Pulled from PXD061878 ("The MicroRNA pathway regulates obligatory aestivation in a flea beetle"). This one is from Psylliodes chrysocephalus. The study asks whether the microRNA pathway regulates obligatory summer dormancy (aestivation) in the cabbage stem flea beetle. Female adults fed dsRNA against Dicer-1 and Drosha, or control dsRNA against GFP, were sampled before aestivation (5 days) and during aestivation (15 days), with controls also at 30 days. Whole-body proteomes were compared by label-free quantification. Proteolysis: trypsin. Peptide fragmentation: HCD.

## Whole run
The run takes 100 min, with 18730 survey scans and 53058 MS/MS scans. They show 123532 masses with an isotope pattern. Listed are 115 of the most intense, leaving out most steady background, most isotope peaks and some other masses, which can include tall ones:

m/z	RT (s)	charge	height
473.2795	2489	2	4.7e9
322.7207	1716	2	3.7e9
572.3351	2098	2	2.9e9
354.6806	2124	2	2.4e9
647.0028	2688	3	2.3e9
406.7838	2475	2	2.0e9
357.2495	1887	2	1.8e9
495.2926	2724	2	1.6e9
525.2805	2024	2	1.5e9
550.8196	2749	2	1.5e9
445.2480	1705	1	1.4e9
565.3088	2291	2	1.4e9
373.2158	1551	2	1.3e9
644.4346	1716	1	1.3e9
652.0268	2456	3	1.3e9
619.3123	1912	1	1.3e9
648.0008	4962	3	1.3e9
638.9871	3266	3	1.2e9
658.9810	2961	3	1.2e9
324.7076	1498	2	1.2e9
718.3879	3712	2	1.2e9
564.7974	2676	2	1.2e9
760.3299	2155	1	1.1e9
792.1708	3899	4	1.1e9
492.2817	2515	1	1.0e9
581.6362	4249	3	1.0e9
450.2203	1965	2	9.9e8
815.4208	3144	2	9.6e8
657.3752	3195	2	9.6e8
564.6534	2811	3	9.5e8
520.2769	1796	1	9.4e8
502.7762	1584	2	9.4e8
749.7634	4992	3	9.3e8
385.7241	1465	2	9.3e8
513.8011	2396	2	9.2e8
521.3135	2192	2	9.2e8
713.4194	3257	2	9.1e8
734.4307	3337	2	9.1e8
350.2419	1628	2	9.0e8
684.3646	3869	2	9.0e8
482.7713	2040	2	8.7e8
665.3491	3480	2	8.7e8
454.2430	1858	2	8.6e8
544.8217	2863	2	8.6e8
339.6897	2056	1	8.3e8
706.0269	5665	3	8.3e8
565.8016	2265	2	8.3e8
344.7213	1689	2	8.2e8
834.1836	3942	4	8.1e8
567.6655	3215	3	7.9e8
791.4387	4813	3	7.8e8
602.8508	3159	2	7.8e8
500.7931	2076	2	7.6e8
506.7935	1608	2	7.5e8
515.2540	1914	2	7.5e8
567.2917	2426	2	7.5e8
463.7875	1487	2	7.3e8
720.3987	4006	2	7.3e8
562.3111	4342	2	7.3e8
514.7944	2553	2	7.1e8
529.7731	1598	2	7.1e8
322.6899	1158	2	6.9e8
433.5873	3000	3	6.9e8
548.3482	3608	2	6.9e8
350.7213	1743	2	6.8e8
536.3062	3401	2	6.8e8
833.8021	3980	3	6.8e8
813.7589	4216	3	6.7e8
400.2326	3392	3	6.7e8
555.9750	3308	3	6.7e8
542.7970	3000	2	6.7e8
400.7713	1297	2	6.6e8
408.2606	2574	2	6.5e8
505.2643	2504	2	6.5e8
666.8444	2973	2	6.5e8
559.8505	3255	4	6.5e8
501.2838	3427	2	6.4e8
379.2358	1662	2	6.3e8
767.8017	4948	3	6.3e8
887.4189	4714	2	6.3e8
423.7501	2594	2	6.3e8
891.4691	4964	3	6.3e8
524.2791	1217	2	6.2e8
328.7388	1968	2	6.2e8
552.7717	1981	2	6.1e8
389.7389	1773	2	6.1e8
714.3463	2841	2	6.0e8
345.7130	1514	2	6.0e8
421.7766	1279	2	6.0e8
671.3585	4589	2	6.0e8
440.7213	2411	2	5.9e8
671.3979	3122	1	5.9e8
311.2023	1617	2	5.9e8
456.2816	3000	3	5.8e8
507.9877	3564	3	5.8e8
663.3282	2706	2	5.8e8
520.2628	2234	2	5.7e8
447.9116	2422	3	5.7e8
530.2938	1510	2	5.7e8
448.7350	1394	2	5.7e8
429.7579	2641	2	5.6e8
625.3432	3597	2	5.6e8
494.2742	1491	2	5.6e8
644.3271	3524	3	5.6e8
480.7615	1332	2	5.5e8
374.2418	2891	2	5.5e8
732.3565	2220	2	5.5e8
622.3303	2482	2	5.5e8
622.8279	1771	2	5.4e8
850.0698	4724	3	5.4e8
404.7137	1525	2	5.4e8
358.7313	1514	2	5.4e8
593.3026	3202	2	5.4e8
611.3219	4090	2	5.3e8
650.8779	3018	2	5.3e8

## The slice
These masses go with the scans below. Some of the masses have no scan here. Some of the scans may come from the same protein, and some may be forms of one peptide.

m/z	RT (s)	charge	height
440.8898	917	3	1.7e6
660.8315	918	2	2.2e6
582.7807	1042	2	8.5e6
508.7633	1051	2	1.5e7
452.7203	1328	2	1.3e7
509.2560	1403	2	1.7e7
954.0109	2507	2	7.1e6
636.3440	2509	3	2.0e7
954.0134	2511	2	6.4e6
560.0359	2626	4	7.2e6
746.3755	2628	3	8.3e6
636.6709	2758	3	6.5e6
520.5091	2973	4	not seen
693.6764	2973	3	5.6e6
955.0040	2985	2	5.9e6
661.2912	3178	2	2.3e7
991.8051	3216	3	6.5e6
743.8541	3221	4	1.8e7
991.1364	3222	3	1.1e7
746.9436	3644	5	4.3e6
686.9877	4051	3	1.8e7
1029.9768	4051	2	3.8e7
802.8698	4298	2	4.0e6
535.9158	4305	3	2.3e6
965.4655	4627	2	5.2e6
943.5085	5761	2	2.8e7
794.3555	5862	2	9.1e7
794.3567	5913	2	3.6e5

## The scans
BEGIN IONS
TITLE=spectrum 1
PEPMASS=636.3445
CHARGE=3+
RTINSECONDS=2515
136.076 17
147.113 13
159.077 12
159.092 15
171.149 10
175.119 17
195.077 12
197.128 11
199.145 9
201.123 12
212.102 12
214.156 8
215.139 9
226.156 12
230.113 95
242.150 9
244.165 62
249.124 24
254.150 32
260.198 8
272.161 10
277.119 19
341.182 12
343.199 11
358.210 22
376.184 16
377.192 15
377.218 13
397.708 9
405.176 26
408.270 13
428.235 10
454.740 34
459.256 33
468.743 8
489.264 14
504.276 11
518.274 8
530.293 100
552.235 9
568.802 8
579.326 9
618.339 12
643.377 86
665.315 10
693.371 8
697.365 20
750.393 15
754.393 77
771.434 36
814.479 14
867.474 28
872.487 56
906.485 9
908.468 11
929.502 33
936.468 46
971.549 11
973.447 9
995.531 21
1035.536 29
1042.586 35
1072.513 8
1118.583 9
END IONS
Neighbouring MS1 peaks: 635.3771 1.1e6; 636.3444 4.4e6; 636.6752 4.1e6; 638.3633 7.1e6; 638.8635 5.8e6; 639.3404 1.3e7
Suggested sequence: GTLLGHNGWVTQIATNPK
Posterior probability: 0.99
Source protein: Small ribosomal subunit protein RACK1 (PSYICH_LOCUS9786, A0A9P0D1D7)
Annotation: 147.113: y1, 159.077: b2, 159.092: imm. W, 197.128: internal TL-H2O, 201.123: internal VT, 212.102: internal NP, 214.156: internal QI-CO, 215.139: internal TL, 226.156: y2-H2O, 230.113: internal TQ, 242.150: internal QI, 244.165: y2, 254.150: b3-H2O, 272.161: b3, 341.182: y3-NH3, 343.199: internal TQI, 358.210: y3, 377.218: y7-H2O²⁺, 428.235: y8-NH3²⁺, 459.256: y4, 468.743: b9²⁺, 518.274: b10²⁺, 530.293: y5, 568.802: b11²⁺, 579.326: b6, 643.377: y6, 693.371: b7, 750.393: b8, 771.434: y7, 872.487: y8, 936.468: b9, 971.549: y9, 1035.536: b10, 1118.583: b11-H2O

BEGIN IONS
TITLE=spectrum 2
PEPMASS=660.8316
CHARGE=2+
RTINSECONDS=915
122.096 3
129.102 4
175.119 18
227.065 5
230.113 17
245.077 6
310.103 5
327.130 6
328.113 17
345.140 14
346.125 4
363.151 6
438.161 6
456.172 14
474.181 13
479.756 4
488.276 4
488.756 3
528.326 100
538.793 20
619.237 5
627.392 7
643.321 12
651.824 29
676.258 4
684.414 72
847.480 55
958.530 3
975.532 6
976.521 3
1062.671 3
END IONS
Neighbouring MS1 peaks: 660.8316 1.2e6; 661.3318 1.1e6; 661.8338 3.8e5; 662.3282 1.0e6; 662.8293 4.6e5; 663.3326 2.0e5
Suggested sequence: EDTQYGVPQKR
Posterior probability: 0.99
Source protein: Small ribosomal subunit protein RACK1 (PSYICH_LOCUS9786, A0A9P0D1D7)
Annotation: 175.119: y1, 227.065: b2-H2O, 230.113: internal TQ, 245.077: b2, 327.130: internal DTQ-H2O, 328.113: b3-H2O, 345.140: internal DTQ, 346.125: b3, 456.172: b4-H2O, 474.181: b4, 479.756: y8-NH3²⁺, 488.276: y8²⁺, 528.326: y4, 538.793: y9²⁺, 619.237: b5-H2O, 627.392: y5, 651.824: precursor-H2O²⁺, 676.258: b6-H2O, 684.414: y6, 847.480: y7, 975.532: y8

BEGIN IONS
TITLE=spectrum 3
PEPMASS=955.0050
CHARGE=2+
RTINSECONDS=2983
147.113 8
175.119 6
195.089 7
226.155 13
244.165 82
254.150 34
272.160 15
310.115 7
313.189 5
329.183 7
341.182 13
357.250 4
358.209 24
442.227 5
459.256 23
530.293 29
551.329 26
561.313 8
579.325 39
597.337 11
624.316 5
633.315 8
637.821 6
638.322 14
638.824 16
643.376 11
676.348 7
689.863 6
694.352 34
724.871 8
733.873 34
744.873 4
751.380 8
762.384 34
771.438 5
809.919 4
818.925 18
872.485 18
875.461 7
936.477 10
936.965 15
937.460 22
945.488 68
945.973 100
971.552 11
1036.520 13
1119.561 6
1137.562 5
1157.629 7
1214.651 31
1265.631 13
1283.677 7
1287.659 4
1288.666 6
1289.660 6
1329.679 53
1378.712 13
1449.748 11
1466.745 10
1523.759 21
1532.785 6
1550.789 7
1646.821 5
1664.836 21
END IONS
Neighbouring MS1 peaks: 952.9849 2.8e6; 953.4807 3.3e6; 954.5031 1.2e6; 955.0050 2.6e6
Suggested sequence: GTLLGHN[Deamidated]GWVTQIATNPK as its M+1 isotope
Posterior probability: 0.90
Source protein: Small ribosomal subunit protein RACK1 (PSYICH_LOCUS9786, A0A9P0D1D7)
Annotation: 147.113: y1, 195.089: internal GH, 226.155: y2-H2O, 244.165: y2, 254.150: b3-H2O, 272.160: b3, 310.115: internal GHN[Deamidated], 313.189: internal QIA, 329.183: internal VTQ, 341.182: y3-NH3, 358.209: y3, 442.227: y4-NH3, 459.256: y4, 530.293: y5, 551.329: a6, 561.313: b6-H2O, 579.325: b6, 624.316: b12-H2O²⁺, 633.315: b12²⁺, 643.376: y6, 689.863: b13²⁺, 694.352: b7, 724.871: y13-H2O²⁺, 733.873: y13²⁺, 751.380: b8, 762.384: y14²⁺, 771.438: y7, 809.919: y15-H2O²⁺, 818.925: y15²⁺, 872.485: y8, 875.461: y16²⁺, 937.460: b9, 945.488: precursor-H2O²⁺, 971.552: y9, 1036.520: b10, 1119.561: b11-H2O, 1137.562: b11, 1157.629: y10, 1214.651: y11, 1265.631: b12, 1329.679: y12, 1378.712: b13, 1449.748: b14, 1466.745: y13, 1523.759: y14, 1532.785: b15-H2O, 1550.789: b15, 1646.821: b16-H2O, 1664.836: b16

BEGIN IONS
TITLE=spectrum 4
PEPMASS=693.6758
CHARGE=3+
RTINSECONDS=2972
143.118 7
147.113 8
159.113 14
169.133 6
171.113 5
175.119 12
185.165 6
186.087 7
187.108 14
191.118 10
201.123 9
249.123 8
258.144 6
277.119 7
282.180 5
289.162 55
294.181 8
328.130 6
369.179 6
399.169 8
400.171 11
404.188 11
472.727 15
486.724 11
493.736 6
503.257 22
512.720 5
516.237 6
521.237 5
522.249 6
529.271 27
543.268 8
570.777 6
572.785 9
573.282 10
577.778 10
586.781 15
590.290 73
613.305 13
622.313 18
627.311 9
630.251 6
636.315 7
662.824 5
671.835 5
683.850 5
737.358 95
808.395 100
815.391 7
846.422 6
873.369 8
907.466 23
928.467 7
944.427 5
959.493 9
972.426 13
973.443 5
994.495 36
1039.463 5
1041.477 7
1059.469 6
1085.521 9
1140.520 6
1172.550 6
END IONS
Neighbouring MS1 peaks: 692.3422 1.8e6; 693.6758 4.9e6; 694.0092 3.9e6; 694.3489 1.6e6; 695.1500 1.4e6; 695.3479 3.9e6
Suggested sequence: FEDHTKDVLSVAFSVDNR
Posterior probability: 0.99
Source protein: Small ribosomal subunit protein RACK1 (PSYICH_LOCUS9786, A0A9P0D1D7)
Annotation: 143.118: internal VA-CO, 159.113: internal SV-CO, 171.113: internal VA, 175.119: y1, 187.108: internal SV, 201.123: internal LS, 249.123: a2, 258.144: internal SVA, 277.119: b2, 289.162: y2, 369.179: y6²⁺, 404.188: y3, 486.724: b8²⁺, 503.257: y4, 543.268: b9²⁺, 577.778: b10-H2O²⁺, 586.781: b10²⁺, 590.290: y5, 627.311: b11-H2O²⁺, 630.251: b5, 636.315: b11²⁺, 662.824: b12-H2O²⁺, 671.835: b12²⁺, 737.358: y6, 808.395: y7, 873.369: b7, 907.466: y8, 944.427: b17-NH3²⁺, 972.426: b8, 994.495: y9, 1085.521: b9, 1172.550: b10

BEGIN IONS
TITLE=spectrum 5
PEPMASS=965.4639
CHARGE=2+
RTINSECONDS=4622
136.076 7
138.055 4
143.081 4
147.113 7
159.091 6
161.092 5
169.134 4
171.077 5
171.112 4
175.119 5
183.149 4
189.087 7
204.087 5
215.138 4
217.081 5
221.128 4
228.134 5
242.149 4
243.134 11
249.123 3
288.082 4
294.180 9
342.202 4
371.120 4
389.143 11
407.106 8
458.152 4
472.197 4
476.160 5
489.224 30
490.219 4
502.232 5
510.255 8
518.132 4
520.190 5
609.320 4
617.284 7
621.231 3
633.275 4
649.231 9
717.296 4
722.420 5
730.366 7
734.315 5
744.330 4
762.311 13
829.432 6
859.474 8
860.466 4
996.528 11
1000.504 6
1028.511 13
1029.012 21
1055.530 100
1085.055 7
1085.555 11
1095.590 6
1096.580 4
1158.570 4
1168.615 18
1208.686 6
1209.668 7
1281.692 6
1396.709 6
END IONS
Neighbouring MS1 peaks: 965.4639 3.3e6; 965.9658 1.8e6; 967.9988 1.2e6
Suggested sequence: IEMC[Carbamidomethyl]DLLPEVLQPGC[Carbamidomethyl]R
Posterior probability: 0.99
Source protein: Cellulase (PSYICH_LOCUS4951, A0A9P0GBD6)
Annotation: 175.119: y1, 215.138: a2, 242.149: internal LQ, 243.134: b2, 342.202: internal DLL, 407.106: internal MC[Carbamidomethyl]D, 472.197: y4-NH3, 489.224: y4, 502.232: internal C[Carbamidomethyl]DLL, 520.190: internal MC[Carbamidomethyl]DL, 617.284: y5, 649.231: b5, 730.366: y6, 762.311: b6, 829.432: y7, 1055.530: y9, 1168.615: y10, 1281.692: y11, 1396.709: y12

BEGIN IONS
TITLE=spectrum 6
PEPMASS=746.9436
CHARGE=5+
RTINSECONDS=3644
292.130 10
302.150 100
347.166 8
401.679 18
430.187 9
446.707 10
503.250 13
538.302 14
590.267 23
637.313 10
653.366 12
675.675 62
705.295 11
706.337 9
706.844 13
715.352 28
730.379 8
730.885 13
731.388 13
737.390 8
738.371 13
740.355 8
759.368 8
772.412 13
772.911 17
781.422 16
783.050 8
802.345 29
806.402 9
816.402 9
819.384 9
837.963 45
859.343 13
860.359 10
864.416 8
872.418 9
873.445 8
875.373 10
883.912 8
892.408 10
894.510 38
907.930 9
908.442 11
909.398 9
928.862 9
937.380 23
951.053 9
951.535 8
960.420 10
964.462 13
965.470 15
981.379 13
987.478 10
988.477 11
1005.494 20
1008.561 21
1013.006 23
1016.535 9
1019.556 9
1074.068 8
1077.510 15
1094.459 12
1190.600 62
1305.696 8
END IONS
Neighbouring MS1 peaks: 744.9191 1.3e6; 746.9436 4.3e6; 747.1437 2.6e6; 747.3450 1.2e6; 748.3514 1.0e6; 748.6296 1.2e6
Suggested sequence: QNHFDLHIPGGGVGLSNLGC[Carbamidomethyl]MHQWNTGPDGWGDR as its M+1 isotope
Posterior probability: 0.90
Source protein: Cellulase (PSYICH_LOCUS4951, A0A9P0GBD6)
Annotation: 347.166: y3, 401.679: y7²⁺, 430.187: y8²⁺, 446.707: b7²⁺, 503.250: b8²⁺, 590.267: y5, 637.313: b12²⁺, 705.295: y6, 706.844: b14-NH3²⁺, 715.352: b14²⁺, 802.345: y7, 806.402: b16-H2O²⁺, 864.416: a7, 875.373: b7-NH3, 892.408: b7, 928.862: y16-NH3²⁺, 937.380: y16²⁺, 960.420: y9, 987.478: b8-H2O, 988.477: b8-NH3, 1005.494: b8, 1094.459: y19²⁺

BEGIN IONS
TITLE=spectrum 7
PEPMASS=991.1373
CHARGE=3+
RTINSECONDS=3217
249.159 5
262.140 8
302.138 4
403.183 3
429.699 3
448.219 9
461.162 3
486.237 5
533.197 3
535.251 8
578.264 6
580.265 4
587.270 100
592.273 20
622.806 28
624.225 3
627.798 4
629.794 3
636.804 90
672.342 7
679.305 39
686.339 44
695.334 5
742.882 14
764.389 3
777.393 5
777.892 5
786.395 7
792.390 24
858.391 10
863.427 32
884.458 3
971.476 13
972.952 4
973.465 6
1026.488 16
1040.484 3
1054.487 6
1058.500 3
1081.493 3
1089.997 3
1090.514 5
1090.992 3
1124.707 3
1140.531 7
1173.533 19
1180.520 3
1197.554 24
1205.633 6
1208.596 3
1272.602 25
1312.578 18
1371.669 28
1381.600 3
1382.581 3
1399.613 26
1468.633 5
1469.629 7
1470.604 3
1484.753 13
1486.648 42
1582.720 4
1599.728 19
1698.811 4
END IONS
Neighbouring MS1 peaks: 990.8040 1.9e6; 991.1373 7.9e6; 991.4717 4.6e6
Suggested sequence: LYGHSHYISDVVLSSDGNYALSGSWDK as its M+1 isotope
Posterior probability: 0.99
Source protein: Small ribosomal subunit protein RACK1 (PSYICH_LOCUS9786, A0A9P0D1D7)
Annotation: 249.159: a2, 262.140: y2, 403.183: internal LSSD, 429.699: b7²⁺, 448.219: y3, 486.237: b8²⁺, 535.251: y4, 578.264: b10-H2O²⁺, 587.270: b10²⁺, 592.273: y5, 627.798: b11-H2O²⁺, 636.804: b11²⁺, 679.305: y6, 686.339: b12²⁺, 742.882: b13²⁺, 777.393: b14-H2O²⁺, 777.892: b14-H2O²⁺ iso1, 786.395: b14²⁺, 792.390: y7, 858.391: b7, 863.427: y8, 971.476: b8, 972.952: b18²⁺, 1026.488: y9, 1054.487: b19²⁺, 1058.500: b9, 1081.493: b20-NH3²⁺, 1140.531: y10, 1173.533: b10, 1180.520: y11-NH3, 1197.554: y11, 1272.602: b11, 1312.578: y12, 1371.669: b12, 1381.600: y13-H2O, 1382.581: y13-NH3, 1399.613: y13, 1468.633: y14-H2O, 1469.629: y14-NH3, 1484.753: b13, 1486.648: y14, 1599.728: y15, 1698.811: y16

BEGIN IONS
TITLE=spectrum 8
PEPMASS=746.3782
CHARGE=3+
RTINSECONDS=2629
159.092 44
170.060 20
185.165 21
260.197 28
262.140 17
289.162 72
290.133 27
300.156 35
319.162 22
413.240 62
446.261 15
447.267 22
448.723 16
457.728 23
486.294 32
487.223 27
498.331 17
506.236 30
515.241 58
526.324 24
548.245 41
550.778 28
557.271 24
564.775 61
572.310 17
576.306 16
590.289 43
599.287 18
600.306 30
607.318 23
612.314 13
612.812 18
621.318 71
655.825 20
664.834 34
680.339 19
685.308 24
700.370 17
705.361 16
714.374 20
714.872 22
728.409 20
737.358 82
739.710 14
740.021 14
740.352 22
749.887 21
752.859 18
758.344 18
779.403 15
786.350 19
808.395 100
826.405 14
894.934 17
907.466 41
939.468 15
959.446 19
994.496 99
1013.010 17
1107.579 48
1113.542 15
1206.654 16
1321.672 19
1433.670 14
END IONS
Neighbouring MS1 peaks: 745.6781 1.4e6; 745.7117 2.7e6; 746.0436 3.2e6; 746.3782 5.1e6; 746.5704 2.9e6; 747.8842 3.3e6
Suggested sequence: RFEDHTKDVLSVAFSVDNR as its M+2 isotope
Posterior probability: 0.99
Source protein: Small ribosomal subunit protein RACK1 (PSYICH_LOCUS9786, A0A9P0D1D7)
Annotation: 289.162: y2, 448.723: b7-H2O²⁺, 457.728: b7²⁺, 506.236: b8-H2O²⁺, 515.241: b8²⁺, 548.245: b4, 564.775: b9²⁺, 590.289: y5, 612.314: b10-H2O²⁺, 612.812: b10-H2O²⁺ iso1, 621.318: b10²⁺, 655.825: b11-H2O²⁺, 664.834: b11²⁺, 685.308: b5, 705.361: b12-H2O²⁺, 714.374: b12²⁺, 714.872: b12²⁺ iso1, 737.358: y6, 739.710: precursor-H2O³⁺, 749.887: b13²⁺, 786.350: b6, 808.395: y7, 907.466: y8, 994.496: y9, 1107.579: y10, 1206.654: y11, 1321.672: y12

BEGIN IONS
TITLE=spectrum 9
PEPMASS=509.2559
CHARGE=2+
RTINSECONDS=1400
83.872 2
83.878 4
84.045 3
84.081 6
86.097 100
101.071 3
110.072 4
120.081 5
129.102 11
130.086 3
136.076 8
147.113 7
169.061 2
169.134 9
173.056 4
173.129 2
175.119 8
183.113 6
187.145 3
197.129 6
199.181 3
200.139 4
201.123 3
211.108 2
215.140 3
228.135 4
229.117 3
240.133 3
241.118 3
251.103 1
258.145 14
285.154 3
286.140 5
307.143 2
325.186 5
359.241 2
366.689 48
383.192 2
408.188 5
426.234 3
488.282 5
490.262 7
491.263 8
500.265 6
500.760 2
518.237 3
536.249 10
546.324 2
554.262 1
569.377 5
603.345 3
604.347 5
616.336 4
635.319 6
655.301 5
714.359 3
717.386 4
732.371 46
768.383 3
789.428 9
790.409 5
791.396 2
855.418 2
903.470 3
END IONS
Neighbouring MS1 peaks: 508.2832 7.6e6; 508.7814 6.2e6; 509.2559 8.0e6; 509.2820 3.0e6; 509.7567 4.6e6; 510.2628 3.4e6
Suggested sequence: N[Deamidated]GIPVQTC[Carbamidomethyl]K
Posterior probability: 0.98
Source protein: Cellulase (PSYICH_LOCUS4951, A0A9P0GBD6)
Annotation: 84.045: imm. Q-NH3, 84.081: imm. K-NH3, 86.097: imm. L/I, 101.071: imm. Q, 129.102: y1-H2O, 130.086: y1-NH3, 147.113: y1, 169.134: internal PV-CO, 173.056: b2, 197.129: internal PV, 200.139: internal VQ-CO, 228.135: internal VQ, 258.145: a3, 286.140: b3, 307.143: y2, 325.186: internal PVQ, 366.689: y6²⁺, 383.192: b4, 408.188: y3, 426.234: internal PVQT, 518.237: y4-H2O, 536.249: y4, 635.319: y5, 714.359: y6-H2O, 732.371: y6

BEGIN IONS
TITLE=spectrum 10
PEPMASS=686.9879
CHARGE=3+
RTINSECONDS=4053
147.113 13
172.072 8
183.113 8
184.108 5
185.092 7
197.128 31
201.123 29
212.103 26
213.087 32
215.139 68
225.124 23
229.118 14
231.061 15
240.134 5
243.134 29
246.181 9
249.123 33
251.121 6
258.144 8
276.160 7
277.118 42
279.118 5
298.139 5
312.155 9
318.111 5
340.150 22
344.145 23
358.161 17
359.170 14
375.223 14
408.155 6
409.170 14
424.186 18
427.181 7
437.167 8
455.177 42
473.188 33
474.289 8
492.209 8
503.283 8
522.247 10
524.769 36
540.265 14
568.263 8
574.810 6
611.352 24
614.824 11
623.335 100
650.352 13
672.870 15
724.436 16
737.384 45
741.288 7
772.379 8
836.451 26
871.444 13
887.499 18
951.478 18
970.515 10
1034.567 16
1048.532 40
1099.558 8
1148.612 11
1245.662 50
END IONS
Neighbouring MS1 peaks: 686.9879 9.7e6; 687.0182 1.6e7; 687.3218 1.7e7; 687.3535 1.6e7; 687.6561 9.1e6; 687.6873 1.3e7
Suggested sequence: FEFMEGVGNPDVSFQEVK
Posterior probability: 0.99
Source protein: Cellulase (PSYICH_LOCUS4951, A0A9P0GBD6)
Annotation: 147.113: y1, 246.181: y2, 249.123: a2, 277.118: b2, 312.155: internal PDV, 318.111: internal MEG, 375.223: y3, 424.186: b3, 492.209: internal SFQE, 503.283: y4, 524.769: y9²⁺, 650.352: y5, 737.384: y6, 741.288: b6, 836.451: y7, 951.478: y8, 1048.532: y9

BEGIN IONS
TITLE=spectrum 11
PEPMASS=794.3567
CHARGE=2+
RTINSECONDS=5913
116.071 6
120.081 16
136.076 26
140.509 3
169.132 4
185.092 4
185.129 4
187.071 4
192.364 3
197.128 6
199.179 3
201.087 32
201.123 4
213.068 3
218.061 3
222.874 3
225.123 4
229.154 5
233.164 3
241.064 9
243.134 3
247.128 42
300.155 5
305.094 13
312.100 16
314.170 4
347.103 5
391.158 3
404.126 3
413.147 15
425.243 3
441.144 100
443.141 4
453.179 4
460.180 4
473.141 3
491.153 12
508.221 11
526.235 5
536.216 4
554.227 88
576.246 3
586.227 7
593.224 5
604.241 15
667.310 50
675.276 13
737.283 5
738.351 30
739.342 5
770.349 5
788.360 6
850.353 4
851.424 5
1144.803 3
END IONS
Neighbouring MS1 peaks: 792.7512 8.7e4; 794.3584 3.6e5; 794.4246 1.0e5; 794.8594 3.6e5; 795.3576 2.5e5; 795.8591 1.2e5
Suggested sequence: C[Pyro-carbamidomethyl]PAELIAISGC[Carbamidomethyl]GELD
Posterior probability: 0.75
Alternative assignments: anything else (prob. 0.25)
Source protein: Cellulase (PSYICH_LOCUS4951, A0A9P0GBD6), if the peptide is right
Annotation: 185.129: internal IA, 187.071: internal GE, 201.087: internal AE, 201.123: internal IS, 213.068: a2, 218.061: internal GC[Carbamidomethyl], 225.123: internal EL-H2O, 241.064: b2, 243.134: internal EL, 247.128: y2, 300.155: internal GEL, 312.100: b3, 314.170: internal AEL, 347.103: internal C[Carbamidomethyl]GE, 404.126: internal GC[Carbamidomethyl]GE, 413.147: a4, 441.144: b4, 526.235: a5, 536.216: b5-H2O, 554.227: b5, 593.224: y5, 667.310: b6, 737.283: y7, 738.351: b7, 850.353: y8, 851.424: b8

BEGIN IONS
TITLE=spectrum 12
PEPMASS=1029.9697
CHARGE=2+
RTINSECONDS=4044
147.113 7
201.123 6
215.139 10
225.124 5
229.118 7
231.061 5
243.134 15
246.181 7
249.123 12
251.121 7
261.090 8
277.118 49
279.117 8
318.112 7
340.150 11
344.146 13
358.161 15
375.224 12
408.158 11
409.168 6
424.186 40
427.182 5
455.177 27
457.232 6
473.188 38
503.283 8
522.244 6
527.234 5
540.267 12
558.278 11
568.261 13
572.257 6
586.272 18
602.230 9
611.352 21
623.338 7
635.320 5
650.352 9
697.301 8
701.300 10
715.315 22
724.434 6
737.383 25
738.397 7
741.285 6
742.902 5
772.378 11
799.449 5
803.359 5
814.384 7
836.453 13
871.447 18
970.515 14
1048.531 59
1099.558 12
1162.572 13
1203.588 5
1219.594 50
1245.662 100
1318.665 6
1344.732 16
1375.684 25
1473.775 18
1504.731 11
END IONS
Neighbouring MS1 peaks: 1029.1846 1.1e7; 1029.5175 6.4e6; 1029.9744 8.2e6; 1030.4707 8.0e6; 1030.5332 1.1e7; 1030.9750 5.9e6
Same neutral mass as scan 10, in a different charge state and at about the same time. Shared peaks include that scan's y1, y2, y3, y4, y5, y6, y7 and y9.
Suggested sequence: FEFMEGVGNPDVSFQEVK
Posterior probability: 0.90
Source protein: Cellulase (PSYICH_LOCUS4951, A0A9P0GBD6)
Annotation: 147.113: y1, 246.181: y2, 249.123: a2, 277.118: b2, 318.112: internal MEG, 375.224: y3, 408.158: internal EFM, 424.186: b3, 503.283: y4, 650.352: y5, 737.383: y6, 741.285: b6, 836.453: y7, 1048.531: y9, 1162.572: y10, 1219.594: y11, 1318.665: y12, 1375.684: y13, 1504.731: y14

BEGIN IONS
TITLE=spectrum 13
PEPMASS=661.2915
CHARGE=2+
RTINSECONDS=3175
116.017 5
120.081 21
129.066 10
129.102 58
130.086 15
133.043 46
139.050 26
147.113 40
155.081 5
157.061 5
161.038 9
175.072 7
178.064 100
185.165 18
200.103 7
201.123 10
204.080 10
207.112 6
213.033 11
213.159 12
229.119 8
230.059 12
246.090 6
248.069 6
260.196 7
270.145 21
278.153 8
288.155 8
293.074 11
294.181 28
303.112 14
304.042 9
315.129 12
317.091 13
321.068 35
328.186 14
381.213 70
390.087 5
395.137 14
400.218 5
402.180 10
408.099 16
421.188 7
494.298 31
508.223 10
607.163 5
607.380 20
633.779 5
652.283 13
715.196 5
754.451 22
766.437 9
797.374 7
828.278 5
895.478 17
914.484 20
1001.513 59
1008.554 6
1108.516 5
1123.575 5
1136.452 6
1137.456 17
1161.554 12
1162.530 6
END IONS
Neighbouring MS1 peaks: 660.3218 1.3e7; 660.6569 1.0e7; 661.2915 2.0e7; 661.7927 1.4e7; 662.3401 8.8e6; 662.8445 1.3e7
Suggested sequence: C[Carbamidomethyl]C[Carbamidomethyl]SC[Carbamidomethyl]FLLSFK
Posterior probability: 0.99
Source protein: Cellulase (PSYICH_LOCUS4951, A0A9P0GBD6)
Annotation: 120.081: imm. F, 129.102: y1-H2O, 130.086: y1-NH3, 133.043: a1, 147.113: y1, 201.123: internal LS, 230.059: internal C[Carbamidomethyl]S-H2O, 248.069: internal C[Carbamidomethyl]S, 293.074: a2, 294.181: y2, 321.068: b2, 381.213: y3, 390.087: b3-H2O, 395.137: internal SC[Carbamidomethyl]F, 408.099: b3, 421.188: internal C[Carbamidomethyl]FL, 494.298: y4, 508.223: internal SC[Carbamidomethyl]FL, 607.380: y5, 652.283: precursor-H2O²⁺, 715.196: b5, 754.451: y6, 828.278: b6, 914.484: y7, 1001.513: y8, 1161.554: y9

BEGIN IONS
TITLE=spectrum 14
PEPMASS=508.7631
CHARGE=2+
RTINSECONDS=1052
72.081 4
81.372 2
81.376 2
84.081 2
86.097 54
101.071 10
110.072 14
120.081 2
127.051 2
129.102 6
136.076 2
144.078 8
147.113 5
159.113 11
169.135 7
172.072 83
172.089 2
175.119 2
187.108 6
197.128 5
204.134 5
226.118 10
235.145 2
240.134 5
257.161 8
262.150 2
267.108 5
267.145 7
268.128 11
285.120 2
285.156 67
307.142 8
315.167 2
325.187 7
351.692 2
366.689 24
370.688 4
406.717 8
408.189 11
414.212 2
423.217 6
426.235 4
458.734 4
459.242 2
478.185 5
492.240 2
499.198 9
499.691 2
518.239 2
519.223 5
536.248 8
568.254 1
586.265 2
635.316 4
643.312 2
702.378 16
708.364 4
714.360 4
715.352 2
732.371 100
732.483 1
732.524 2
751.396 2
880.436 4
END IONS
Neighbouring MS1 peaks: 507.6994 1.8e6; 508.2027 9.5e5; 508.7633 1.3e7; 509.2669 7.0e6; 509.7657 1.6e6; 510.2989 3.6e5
Against scan 9, this peptide measures about 0.99 Da lighter. The peaks in common include that scan's y1, y2, y3, y4, y5, y6 and y6²⁺. Moved by the same mass: that scan's b2 to 172.072, b3 to 285.156.
Suggested sequence: NGIPVQTC[Carbamidomethyl]K
Posterior probability: 0.99
Source protein: Cellulase (PSYICH_LOCUS4951, A0A9P0GBD6)
Annotation: 72.081: imm. V, 84.081: imm. K-NH3, 86.097: imm. L/I, 101.071: imm. Q, 129.102: y1-H2O, 144.078: a2, 147.113: y1, 169.135: internal PV-CO, 172.072: b2, 197.128: internal PV, 257.161: a3, 267.145: b3-H2O, 268.128: b3-NH3, 285.156: b3, 307.142: y2, 325.187: internal PVQ, 366.689: y6²⁺, 408.189: y3, 426.235: internal PVQT, 518.239: y4-H2O, 519.223: y4-NH3, 536.248: y4, 586.265: internal PVQTC[Carbamidomethyl], 635.316: y5, 714.360: y6-H2O, 732.371: y6

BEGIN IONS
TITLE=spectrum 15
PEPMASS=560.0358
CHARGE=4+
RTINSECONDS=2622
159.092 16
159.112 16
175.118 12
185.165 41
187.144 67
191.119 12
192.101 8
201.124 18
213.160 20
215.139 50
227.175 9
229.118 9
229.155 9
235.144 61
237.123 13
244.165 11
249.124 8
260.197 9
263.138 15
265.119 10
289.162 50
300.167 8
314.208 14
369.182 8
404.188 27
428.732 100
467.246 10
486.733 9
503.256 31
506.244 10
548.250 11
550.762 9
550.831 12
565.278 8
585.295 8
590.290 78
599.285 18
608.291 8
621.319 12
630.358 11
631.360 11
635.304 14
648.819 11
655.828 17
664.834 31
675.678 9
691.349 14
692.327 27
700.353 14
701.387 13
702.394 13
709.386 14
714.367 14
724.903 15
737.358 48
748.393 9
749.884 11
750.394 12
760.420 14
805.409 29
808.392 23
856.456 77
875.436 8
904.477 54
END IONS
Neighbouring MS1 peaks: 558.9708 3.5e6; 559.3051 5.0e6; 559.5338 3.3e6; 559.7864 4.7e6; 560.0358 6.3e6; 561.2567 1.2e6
Suggested sequence: RFEDHTKDVLSVAFSVDNR as its M+2 isotope
Posterior probability: 0.99
Source protein: Small ribosomal subunit protein RACK1 (PSYICH_LOCUS9786, A0A9P0D1D7)
Annotation: 175.118: y1, 289.162: y2, 369.182: y6²⁺, 404.188: y3, 503.256: y4, 506.244: b8-H2O²⁺, 548.250: b4, 590.290: y5, 621.319: b10²⁺, 655.828: b11-H2O²⁺, 664.834: b11²⁺, 714.367: b12²⁺, 737.358: y6, 749.884: b13²⁺, 808.392: y7

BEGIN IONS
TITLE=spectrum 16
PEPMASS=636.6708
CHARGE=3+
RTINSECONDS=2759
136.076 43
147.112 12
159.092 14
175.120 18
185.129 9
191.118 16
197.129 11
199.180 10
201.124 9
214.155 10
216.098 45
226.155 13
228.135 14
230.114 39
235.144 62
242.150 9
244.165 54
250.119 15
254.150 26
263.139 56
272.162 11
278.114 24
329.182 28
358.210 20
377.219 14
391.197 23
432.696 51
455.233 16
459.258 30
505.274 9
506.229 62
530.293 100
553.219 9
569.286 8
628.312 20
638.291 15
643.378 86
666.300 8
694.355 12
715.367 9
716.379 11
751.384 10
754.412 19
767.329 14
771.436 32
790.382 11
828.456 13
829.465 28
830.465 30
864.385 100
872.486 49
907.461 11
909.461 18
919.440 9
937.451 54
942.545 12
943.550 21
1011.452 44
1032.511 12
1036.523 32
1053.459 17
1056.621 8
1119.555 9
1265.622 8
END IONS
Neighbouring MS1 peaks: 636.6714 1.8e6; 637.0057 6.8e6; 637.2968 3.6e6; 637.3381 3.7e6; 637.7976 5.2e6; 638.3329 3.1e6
Against scan 1, the neutral mass is about 0.98 Da heavier. The peaks in common include scan 1's y1, y2, y3, y4, y5, y6, y7 and y8. Moved by the same mass, divided by the ion's charge: scan 1's b7 to 694.355, b8 to 751.384, b9 to 937.451, b10 to 1036.523, b11²⁺ to 569.286.
Suggested sequence: GTLLGHN[Deamidated]GWVTQIATNPK
Posterior probability: 0.95
Source protein: Small ribosomal subunit protein RACK1 (PSYICH_LOCUS9786, A0A9P0D1D7)
Annotation: 147.112: y1, 159.092: imm. W, 226.155: y2-H2O, 244.165: y2, 254.150: b3-H2O, 272.162: b3, 329.182: internal VTQ, 358.210: y3, 377.219: y7-H2O²⁺, 459.258: y4, 530.293: y5, 569.286: b11²⁺, 643.378: y6, 694.355: b7, 716.379: b14-H2O²⁺, 751.384: b8, 754.412: y7-NH3, 771.436: y7, 872.486: y8, 909.461: a9, 919.440: b9-H2O, 937.451: b9, 1036.523: b10, 1119.555: b11-H2O, 1265.622: b12

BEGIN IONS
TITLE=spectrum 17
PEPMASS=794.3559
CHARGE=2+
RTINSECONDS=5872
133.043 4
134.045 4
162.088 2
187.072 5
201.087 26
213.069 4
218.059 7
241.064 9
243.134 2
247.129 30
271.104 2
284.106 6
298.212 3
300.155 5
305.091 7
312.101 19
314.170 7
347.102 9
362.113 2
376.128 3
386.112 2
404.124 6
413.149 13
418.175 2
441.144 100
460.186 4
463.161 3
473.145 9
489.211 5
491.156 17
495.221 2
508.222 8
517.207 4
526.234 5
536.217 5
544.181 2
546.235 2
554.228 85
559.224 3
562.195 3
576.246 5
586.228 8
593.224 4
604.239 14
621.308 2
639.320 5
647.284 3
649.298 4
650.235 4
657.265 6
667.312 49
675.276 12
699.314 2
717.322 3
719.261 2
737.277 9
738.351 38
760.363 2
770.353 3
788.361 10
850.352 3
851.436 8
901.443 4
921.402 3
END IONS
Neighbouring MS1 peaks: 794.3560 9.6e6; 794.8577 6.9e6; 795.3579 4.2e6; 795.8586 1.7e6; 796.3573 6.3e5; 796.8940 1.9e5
Suggested sequence: C[Pyro-carbamidomethyl]PAELIAISGC[Carbamidomethyl]GELD
Posterior probability: 0.75
Alternative assignments: anything else (prob. 0.25)
Source protein: Cellulase (PSYICH_LOCUS4951, A0A9P0GBD6), if the peptide is right
Annotation: 133.043: imm. C(cam), 134.045: y1, 187.072: internal GE, 201.087: internal AE, 213.069: a2, 218.059: internal GC[Carbamidomethyl], 241.064: b2, 243.134: internal EL, 247.129: y2, 284.106: a3, 298.212: internal LIA, 300.155: internal GEL, 305.091: internal SGC[Carbamidomethyl], 312.101: b3, 314.170: internal AEL, 347.102: internal C[Carbamidomethyl]GE, 362.113: internal SGC[Carbamidomethyl]G, 404.124: internal GC[Carbamidomethyl]GE, 413.149: a4, 418.175: internal ISGC[Carbamidomethyl], 441.144: b4, 460.186: internal C[Carbamidomethyl]GEL, 526.234: a5, 536.217: b5-H2O, 554.228: b5, 593.224: y5, 639.320: a6, 649.298: b6-H2O, 667.312: b6, 719.261: y7-H2O, 737.277: y7, 738.351: b7, 851.436: b8, 921.402: y9

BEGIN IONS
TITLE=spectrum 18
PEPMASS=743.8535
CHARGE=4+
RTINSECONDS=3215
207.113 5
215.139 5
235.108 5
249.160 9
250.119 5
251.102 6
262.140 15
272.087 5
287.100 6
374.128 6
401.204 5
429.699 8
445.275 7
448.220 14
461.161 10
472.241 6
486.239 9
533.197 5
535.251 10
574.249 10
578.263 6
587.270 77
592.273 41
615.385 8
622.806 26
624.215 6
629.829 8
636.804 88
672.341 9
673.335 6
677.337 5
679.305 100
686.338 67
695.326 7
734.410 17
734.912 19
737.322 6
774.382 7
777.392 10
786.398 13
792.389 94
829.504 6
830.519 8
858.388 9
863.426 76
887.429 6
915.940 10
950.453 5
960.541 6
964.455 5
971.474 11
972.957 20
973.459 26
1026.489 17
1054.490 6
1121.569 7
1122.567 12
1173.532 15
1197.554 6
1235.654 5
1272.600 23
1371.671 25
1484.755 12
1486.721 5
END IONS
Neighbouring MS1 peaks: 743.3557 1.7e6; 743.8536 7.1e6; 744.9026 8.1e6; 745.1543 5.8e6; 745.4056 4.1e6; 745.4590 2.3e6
Suggested sequence: LYGHSHYISDVVLSSDGNYALSGSWDK as its M+2 isotope
Posterior probability: 0.99
Source protein: Small ribosomal subunit protein RACK1 (PSYICH_LOCUS9786, A0A9P0D1D7)
Annotation: 207.113: internal YA-CO, 235.108: internal YA, 249.160: a2, 262.140: y2, 287.100: internal DGN, 374.128: internal SDGN, 401.204: internal SDVV, 429.699: b7²⁺, 448.220: y3, 486.239: b8²⁺, 535.251: y4, 578.263: b10-H2O²⁺, 587.270: b10²⁺, 592.273: y5, 636.804: b11²⁺, 677.337: b12-H2O²⁺, 679.305: y6, 686.338: b12²⁺, 695.326: b6, 774.382: y7-H2O, 777.392: b14-H2O²⁺, 786.398: b14²⁺, 792.389: y7, 858.388: b7, 863.426: y8, 887.429: b16²⁺, 915.940: b17²⁺, 971.474: b8, 972.957: b18²⁺, 973.459: b18²⁺ iso1, 1026.489: y9, 1054.490: b19²⁺, 1173.532: b10, 1197.554: y11, 1272.600: b11, 1371.671: b12, 1484.755: b13

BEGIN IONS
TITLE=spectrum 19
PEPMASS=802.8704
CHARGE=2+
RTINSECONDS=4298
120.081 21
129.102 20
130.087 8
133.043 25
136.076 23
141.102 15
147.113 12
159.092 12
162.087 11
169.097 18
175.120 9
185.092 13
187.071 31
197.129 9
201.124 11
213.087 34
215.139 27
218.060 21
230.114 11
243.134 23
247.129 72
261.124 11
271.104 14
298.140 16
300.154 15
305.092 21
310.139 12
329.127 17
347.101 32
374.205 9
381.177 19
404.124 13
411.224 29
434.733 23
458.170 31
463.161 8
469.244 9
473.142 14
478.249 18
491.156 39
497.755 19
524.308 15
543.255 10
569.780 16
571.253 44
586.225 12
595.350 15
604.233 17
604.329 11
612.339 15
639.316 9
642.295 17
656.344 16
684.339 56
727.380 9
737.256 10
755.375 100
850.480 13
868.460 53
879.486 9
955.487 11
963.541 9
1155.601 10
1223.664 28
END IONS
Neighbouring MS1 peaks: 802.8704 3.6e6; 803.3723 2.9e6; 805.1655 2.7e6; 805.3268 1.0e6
Suggested sequence: C[Carbamidomethyl]PAELIAISGC[Carbamidomethyl]GELD
Posterior probability: 0.99
Source protein: Cellulase (PSYICH_LOCUS4951, A0A9P0GBD6)
Annotation: 133.043: a1, 247.129: y2, 298.140: internal PAE, 300.154: internal GEL, 305.092: internal SGC[Carbamidomethyl], 329.127: b3, 347.101: internal C[Carbamidomethyl]GE, 404.124: internal GC[Carbamidomethyl]GE, 411.224: internal PAEL, 458.170: b4, 524.308: internal PAELI, 543.255: a5, 571.253: b5, 656.344: a6, 684.339: b6, 727.380: a7, 755.375: b7, 868.460: b8, 955.487: b9

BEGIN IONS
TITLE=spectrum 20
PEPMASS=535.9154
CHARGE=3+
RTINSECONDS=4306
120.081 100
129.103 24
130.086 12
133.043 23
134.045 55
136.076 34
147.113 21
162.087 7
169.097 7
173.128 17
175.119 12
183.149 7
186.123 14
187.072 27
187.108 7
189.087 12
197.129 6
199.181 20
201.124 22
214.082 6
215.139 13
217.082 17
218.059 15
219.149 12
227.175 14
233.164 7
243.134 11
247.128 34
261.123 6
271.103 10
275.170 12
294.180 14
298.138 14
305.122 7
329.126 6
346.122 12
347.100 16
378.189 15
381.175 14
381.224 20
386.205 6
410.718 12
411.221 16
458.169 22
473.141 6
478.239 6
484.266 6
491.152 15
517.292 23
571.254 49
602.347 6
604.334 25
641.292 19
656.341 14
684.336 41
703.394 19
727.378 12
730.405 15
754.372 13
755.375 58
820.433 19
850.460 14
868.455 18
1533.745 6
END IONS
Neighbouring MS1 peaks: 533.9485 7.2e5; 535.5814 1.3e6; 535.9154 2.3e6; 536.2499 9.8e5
Suggested sequence: C[Carbamidomethyl]PAELIAISGC[Carbamidomethyl]GELD as its M+1 isotope
Posterior probability: 0.99
Source protein: Cellulase (PSYICH_LOCUS4951, A0A9P0GBD6)
Annotation: 133.043: a1, 134.045: y1, 247.128: y2, 298.138: internal PAE, 329.126: b3, 347.100: internal C[Carbamidomethyl]GE, 411.221: internal PAEL, 458.169: b4, 571.254: b5, 656.341: a6, 684.336: b6, 727.378: a7, 755.375: b7, 868.455: b8

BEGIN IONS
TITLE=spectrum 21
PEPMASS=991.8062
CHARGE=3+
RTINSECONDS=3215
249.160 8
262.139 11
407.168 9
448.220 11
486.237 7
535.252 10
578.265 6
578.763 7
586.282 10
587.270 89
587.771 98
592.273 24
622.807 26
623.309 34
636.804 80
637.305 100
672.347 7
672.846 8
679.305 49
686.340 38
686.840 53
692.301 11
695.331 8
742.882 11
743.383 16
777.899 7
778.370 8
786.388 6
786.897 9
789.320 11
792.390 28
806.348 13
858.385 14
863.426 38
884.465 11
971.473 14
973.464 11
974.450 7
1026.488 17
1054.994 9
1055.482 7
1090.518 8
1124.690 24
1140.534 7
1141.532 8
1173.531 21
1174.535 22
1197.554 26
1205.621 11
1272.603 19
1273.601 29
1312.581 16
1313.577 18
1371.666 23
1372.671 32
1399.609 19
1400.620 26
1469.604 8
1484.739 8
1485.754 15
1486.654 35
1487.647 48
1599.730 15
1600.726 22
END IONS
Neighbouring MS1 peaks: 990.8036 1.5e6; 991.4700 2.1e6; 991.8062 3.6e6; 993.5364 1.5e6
Suggested sequence: LYGHSHYISDVVLSSDGNYALSGSWDK as its M+3 isotope
Posterior probability: 0.99
Source protein: Small ribosomal subunit protein RACK1 (PSYICH_LOCUS9786, A0A9P0D1D7)
Annotation: 249.160: a2, 262.139: y2, 448.220: y3, 486.237: b8²⁺, 535.252: y4, 578.265: b10-H2O²⁺, 578.763: b10-H2O²⁺ iso1, 587.270: b10²⁺, 587.771: b10²⁺ iso1, 592.273: y5, 636.804: b11²⁺, 637.305: b11²⁺ iso1, 679.305: y6, 686.340: b12²⁺, 686.840: b12²⁺ iso1, 695.331: b6, 742.882: b13²⁺, 743.383: b13²⁺ iso1, 792.390: y7, 858.385: b7, 863.426: y8, 971.473: b8, 1026.488: y9, 1140.534: y10, 1141.532: y10 iso1, 1173.531: b10, 1174.535: b10 iso1, 1197.554: y11, 1272.603: b11, 1273.601: b11 iso1, 1312.581: y12, 1313.577: y12 iso1, 1371.666: b12, 1372.671: b12 iso1, 1399.609: y13, 1400.620: y13 iso1, 1486.654: y14, 1487.647: y14 iso1, 1599.730: y15, 1600.726: y15 iso1

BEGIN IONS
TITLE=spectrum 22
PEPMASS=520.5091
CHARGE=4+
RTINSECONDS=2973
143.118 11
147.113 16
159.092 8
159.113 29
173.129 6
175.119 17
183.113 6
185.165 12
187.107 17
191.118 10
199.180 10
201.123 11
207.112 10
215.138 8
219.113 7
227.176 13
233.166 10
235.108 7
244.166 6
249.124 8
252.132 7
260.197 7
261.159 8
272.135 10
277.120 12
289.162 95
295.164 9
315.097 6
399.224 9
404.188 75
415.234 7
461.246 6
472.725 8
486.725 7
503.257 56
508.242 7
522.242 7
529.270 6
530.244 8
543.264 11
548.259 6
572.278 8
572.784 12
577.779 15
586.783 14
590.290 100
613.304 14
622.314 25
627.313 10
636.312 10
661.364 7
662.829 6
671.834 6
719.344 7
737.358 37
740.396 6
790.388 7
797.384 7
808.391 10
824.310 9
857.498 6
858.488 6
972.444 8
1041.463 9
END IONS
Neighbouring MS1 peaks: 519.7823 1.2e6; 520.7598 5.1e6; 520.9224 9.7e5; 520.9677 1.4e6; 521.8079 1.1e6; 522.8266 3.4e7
Same neutral mass as scan 4, in a different charge state and at about the same time. Recurring here: scan 4's b12²⁺, y1, y2, y3, y4, y5, y6 and y7.
Suggested sequence: FEDHTKDVLSVAFSVDNR
Posterior probability: 0.99
Source protein: Small ribosomal subunit protein RACK1 (PSYICH_LOCUS9786, A0A9P0D1D7)
Annotation: 159.113: internal SV-CO, 173.129: internal LS-CO, 175.119: y1, 183.113: internal LS-H2O, 187.107: internal SV, 191.118: internal AF-CO, 201.123: internal LS, 207.112: internal FS-CO, 219.113: internal AF, 235.108: internal FS, 249.124: a2, 252.132: y4²⁺, 272.135: y2-NH3, 277.120: b2, 289.162: y2, 404.188: y3, 486.725: b8²⁺, 503.257: y4, 543.264: b9²⁺, 572.278: y5-H2O, 577.779: b10-H2O²⁺, 586.783: b10²⁺, 590.290: y5, 627.313: b11-H2O²⁺, 636.312: b11²⁺, 662.829: b12-H2O²⁺, 671.834: b12²⁺, 719.344: y6-H2O, 737.358: y6, 790.388: y7-H2O, 808.391: y7, 972.444: b8

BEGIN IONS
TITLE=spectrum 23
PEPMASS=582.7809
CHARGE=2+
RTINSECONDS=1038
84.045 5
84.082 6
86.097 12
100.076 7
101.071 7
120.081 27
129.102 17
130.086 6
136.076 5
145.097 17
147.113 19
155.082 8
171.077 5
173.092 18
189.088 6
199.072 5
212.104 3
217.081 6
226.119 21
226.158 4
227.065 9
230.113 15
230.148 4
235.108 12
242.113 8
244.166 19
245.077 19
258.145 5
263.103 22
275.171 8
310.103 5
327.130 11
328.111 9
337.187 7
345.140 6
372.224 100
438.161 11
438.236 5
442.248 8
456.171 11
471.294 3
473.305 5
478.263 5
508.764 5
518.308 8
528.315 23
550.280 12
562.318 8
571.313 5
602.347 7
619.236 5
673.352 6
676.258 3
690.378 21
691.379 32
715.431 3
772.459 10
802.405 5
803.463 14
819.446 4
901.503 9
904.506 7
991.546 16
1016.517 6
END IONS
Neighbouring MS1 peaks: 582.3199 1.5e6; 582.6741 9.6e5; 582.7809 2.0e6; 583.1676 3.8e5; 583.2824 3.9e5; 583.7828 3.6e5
Against scan 2, this peptide measures about 156.10 Da lighter. Recurring here: that scan's b2. Moved by the same mass: that scan's y4 to 372.224 (y3 here), y5 to 471.294 (y4 here), y6 to 528.315 (y5 here), y7 to 691.379 (y6 here), y8 to 819.446 (y7 here).
Suggested sequence: EDTQYGVPQK
Posterior probability: 0.99
Source protein: Small ribosomal subunit protein RACK1 (PSYICH_LOCUS9786, A0A9P0D1D7)
Annotation: 84.045: imm. E-H2O, 84.082: imm. K-NH3, 101.071: imm. Q, 129.102: y1-H2O, 130.086: y1-NH3, 136.076: imm. Y, 147.113: y1, 217.081: a2, 227.065: b2-H2O, 245.077: b2, 258.145: y2-NH3, 275.171: y2, 327.130: internal DTQ-H2O, 328.111: b3-H2O, 345.140: internal DTQ, 372.224: y3, 456.171: b4-H2O, 471.294: y4, 528.315: y5, 619.236: b5-H2O, 676.258: b6-H2O, 691.379: y6, 802.405: y7-NH3, 819.446: y7

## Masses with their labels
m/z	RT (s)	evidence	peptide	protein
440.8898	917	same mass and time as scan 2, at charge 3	EDTQYGVPQKR	Small ribosomal subunit protein RACK1 (A0A9P0D1D7)
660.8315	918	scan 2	EDTQYGVPQKR	Small ribosomal subunit protein RACK1 (A0A9P0D1D7)
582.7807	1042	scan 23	EDTQYGVPQK	Small ribosomal subunit protein RACK1 (A0A9P0D1D7)
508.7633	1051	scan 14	NGIPVQTC[Carbamidomethyl]K	Cellulase (A0A9P0GBD6)
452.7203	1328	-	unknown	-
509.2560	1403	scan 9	N[Deamidated]GIPVQTC[Carbamidomethyl]K	Cellulase (A0A9P0GBD6)
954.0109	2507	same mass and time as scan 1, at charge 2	GTLLGHNGWVTQIATNPK	Small ribosomal subunit protein RACK1 (A0A9P0D1D7)
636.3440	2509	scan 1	GTLLGHNGWVTQIATNPK	Small ribosomal subunit protein RACK1 (A0A9P0D1D7)
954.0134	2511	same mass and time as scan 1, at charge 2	GTLLGHNGWVTQIATNPK	Small ribosomal subunit protein RACK1 (A0A9P0D1D7)
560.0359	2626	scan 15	RFEDHTKDVLSVAFSVDNR as its M+2 isotope	Small ribosomal subunit protein RACK1 (A0A9P0D1D7)
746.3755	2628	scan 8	RFEDHTKDVLSVAFSVDNR as its M+2 isotope	Small ribosomal subunit protein RACK1 (A0A9P0D1D7)
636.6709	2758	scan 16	GTLLGHN[Deamidated]GWVTQIATNPK	Small ribosomal subunit protein RACK1 (A0A9P0D1D7)
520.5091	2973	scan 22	FEDHTKDVLSVAFSVDNR	Small ribosomal subunit protein RACK1 (A0A9P0D1D7)
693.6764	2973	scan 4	FEDHTKDVLSVAFSVDNR	Small ribosomal subunit protein RACK1 (A0A9P0D1D7)
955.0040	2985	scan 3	GTLLGHN[Deamidated]GWVTQIATNPK as its M+1 isotope	Small ribosomal subunit protein RACK1 (A0A9P0D1D7)
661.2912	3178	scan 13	C[Carbamidomethyl]C[Carbamidomethyl]SC[Carbamidomethyl]FLLSFK	Cellulase (A0A9P0GBD6)
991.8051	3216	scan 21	LYGHSHYISDVVLSSDGNYALSGSWDK as its M+3 isotope	Small ribosomal subunit protein RACK1 (A0A9P0D1D7)
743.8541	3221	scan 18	LYGHSHYISDVVLSSDGNYALSGSWDK as its M+2 isotope	Small ribosomal subunit protein RACK1 (A0A9P0D1D7)
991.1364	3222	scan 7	LYGHSHYISDVVLSSDGNYALSGSWDK as its M+1 isotope	Small ribosomal subunit protein RACK1 (A0A9P0D1D7)
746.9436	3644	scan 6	QNHFDLHIPGGGVGLSNLGC[Carbamidomethyl]MHQWNTGPDGWGDR as its M+1 isotope	Cellulase (A0A9P0GBD6)
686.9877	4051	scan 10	FEFMEGVGNPDVSFQEVK	Cellulase (A0A9P0GBD6)
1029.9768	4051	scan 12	FEFMEGVGNPDVSFQEVK	Cellulase (A0A9P0GBD6)
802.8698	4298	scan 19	C[Carbamidomethyl]PAELIAISGC[Carbamidomethyl]GELD	Cellulase (A0A9P0GBD6)
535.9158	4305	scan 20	C[Carbamidomethyl]PAELIAISGC[Carbamidomethyl]GELD as its M+1 isotope	Cellulase (A0A9P0GBD6)
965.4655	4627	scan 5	IEMC[Carbamidomethyl]DLLPEVLQPGC[Carbamidomethyl]R	Cellulase (A0A9P0GBD6)
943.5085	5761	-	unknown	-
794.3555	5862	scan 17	C[Pyro-carbamidomethyl]PAELIAISGC[Carbamidomethyl]GELD (uncertain)	Cellulase (A0A9P0GBD6), if the peptide is right
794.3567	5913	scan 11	C[Pyro-carbamidomethyl]PAELIAISGC[Carbamidomethyl]GELD (uncertain)	Cellulase (A0A9P0GBD6), if the peptide is right

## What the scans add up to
- Scans 1, 2, 3, 4, 7, 8, 15, 16, 18, 21, 22 and 23: 6 peptides of Small ribosomal subunit protein RACK1 (PSYICH_LOCUS9786, A0A9P0D1D7). These scans cover residues 9-26, 48-85 and 100-118 of its 317 residues.
- Scans 5, 6, 9, 10, 12, 13, 14, 19 and 20: 6 peptides of Cellulase (PSYICH_LOCUS4951, A0A9P0GBD6). These scans cover residues 59-67, 123-132, 153-186, 193-208 and 211-243 of its 243 residues. Scans 11 and 17 may belong here too.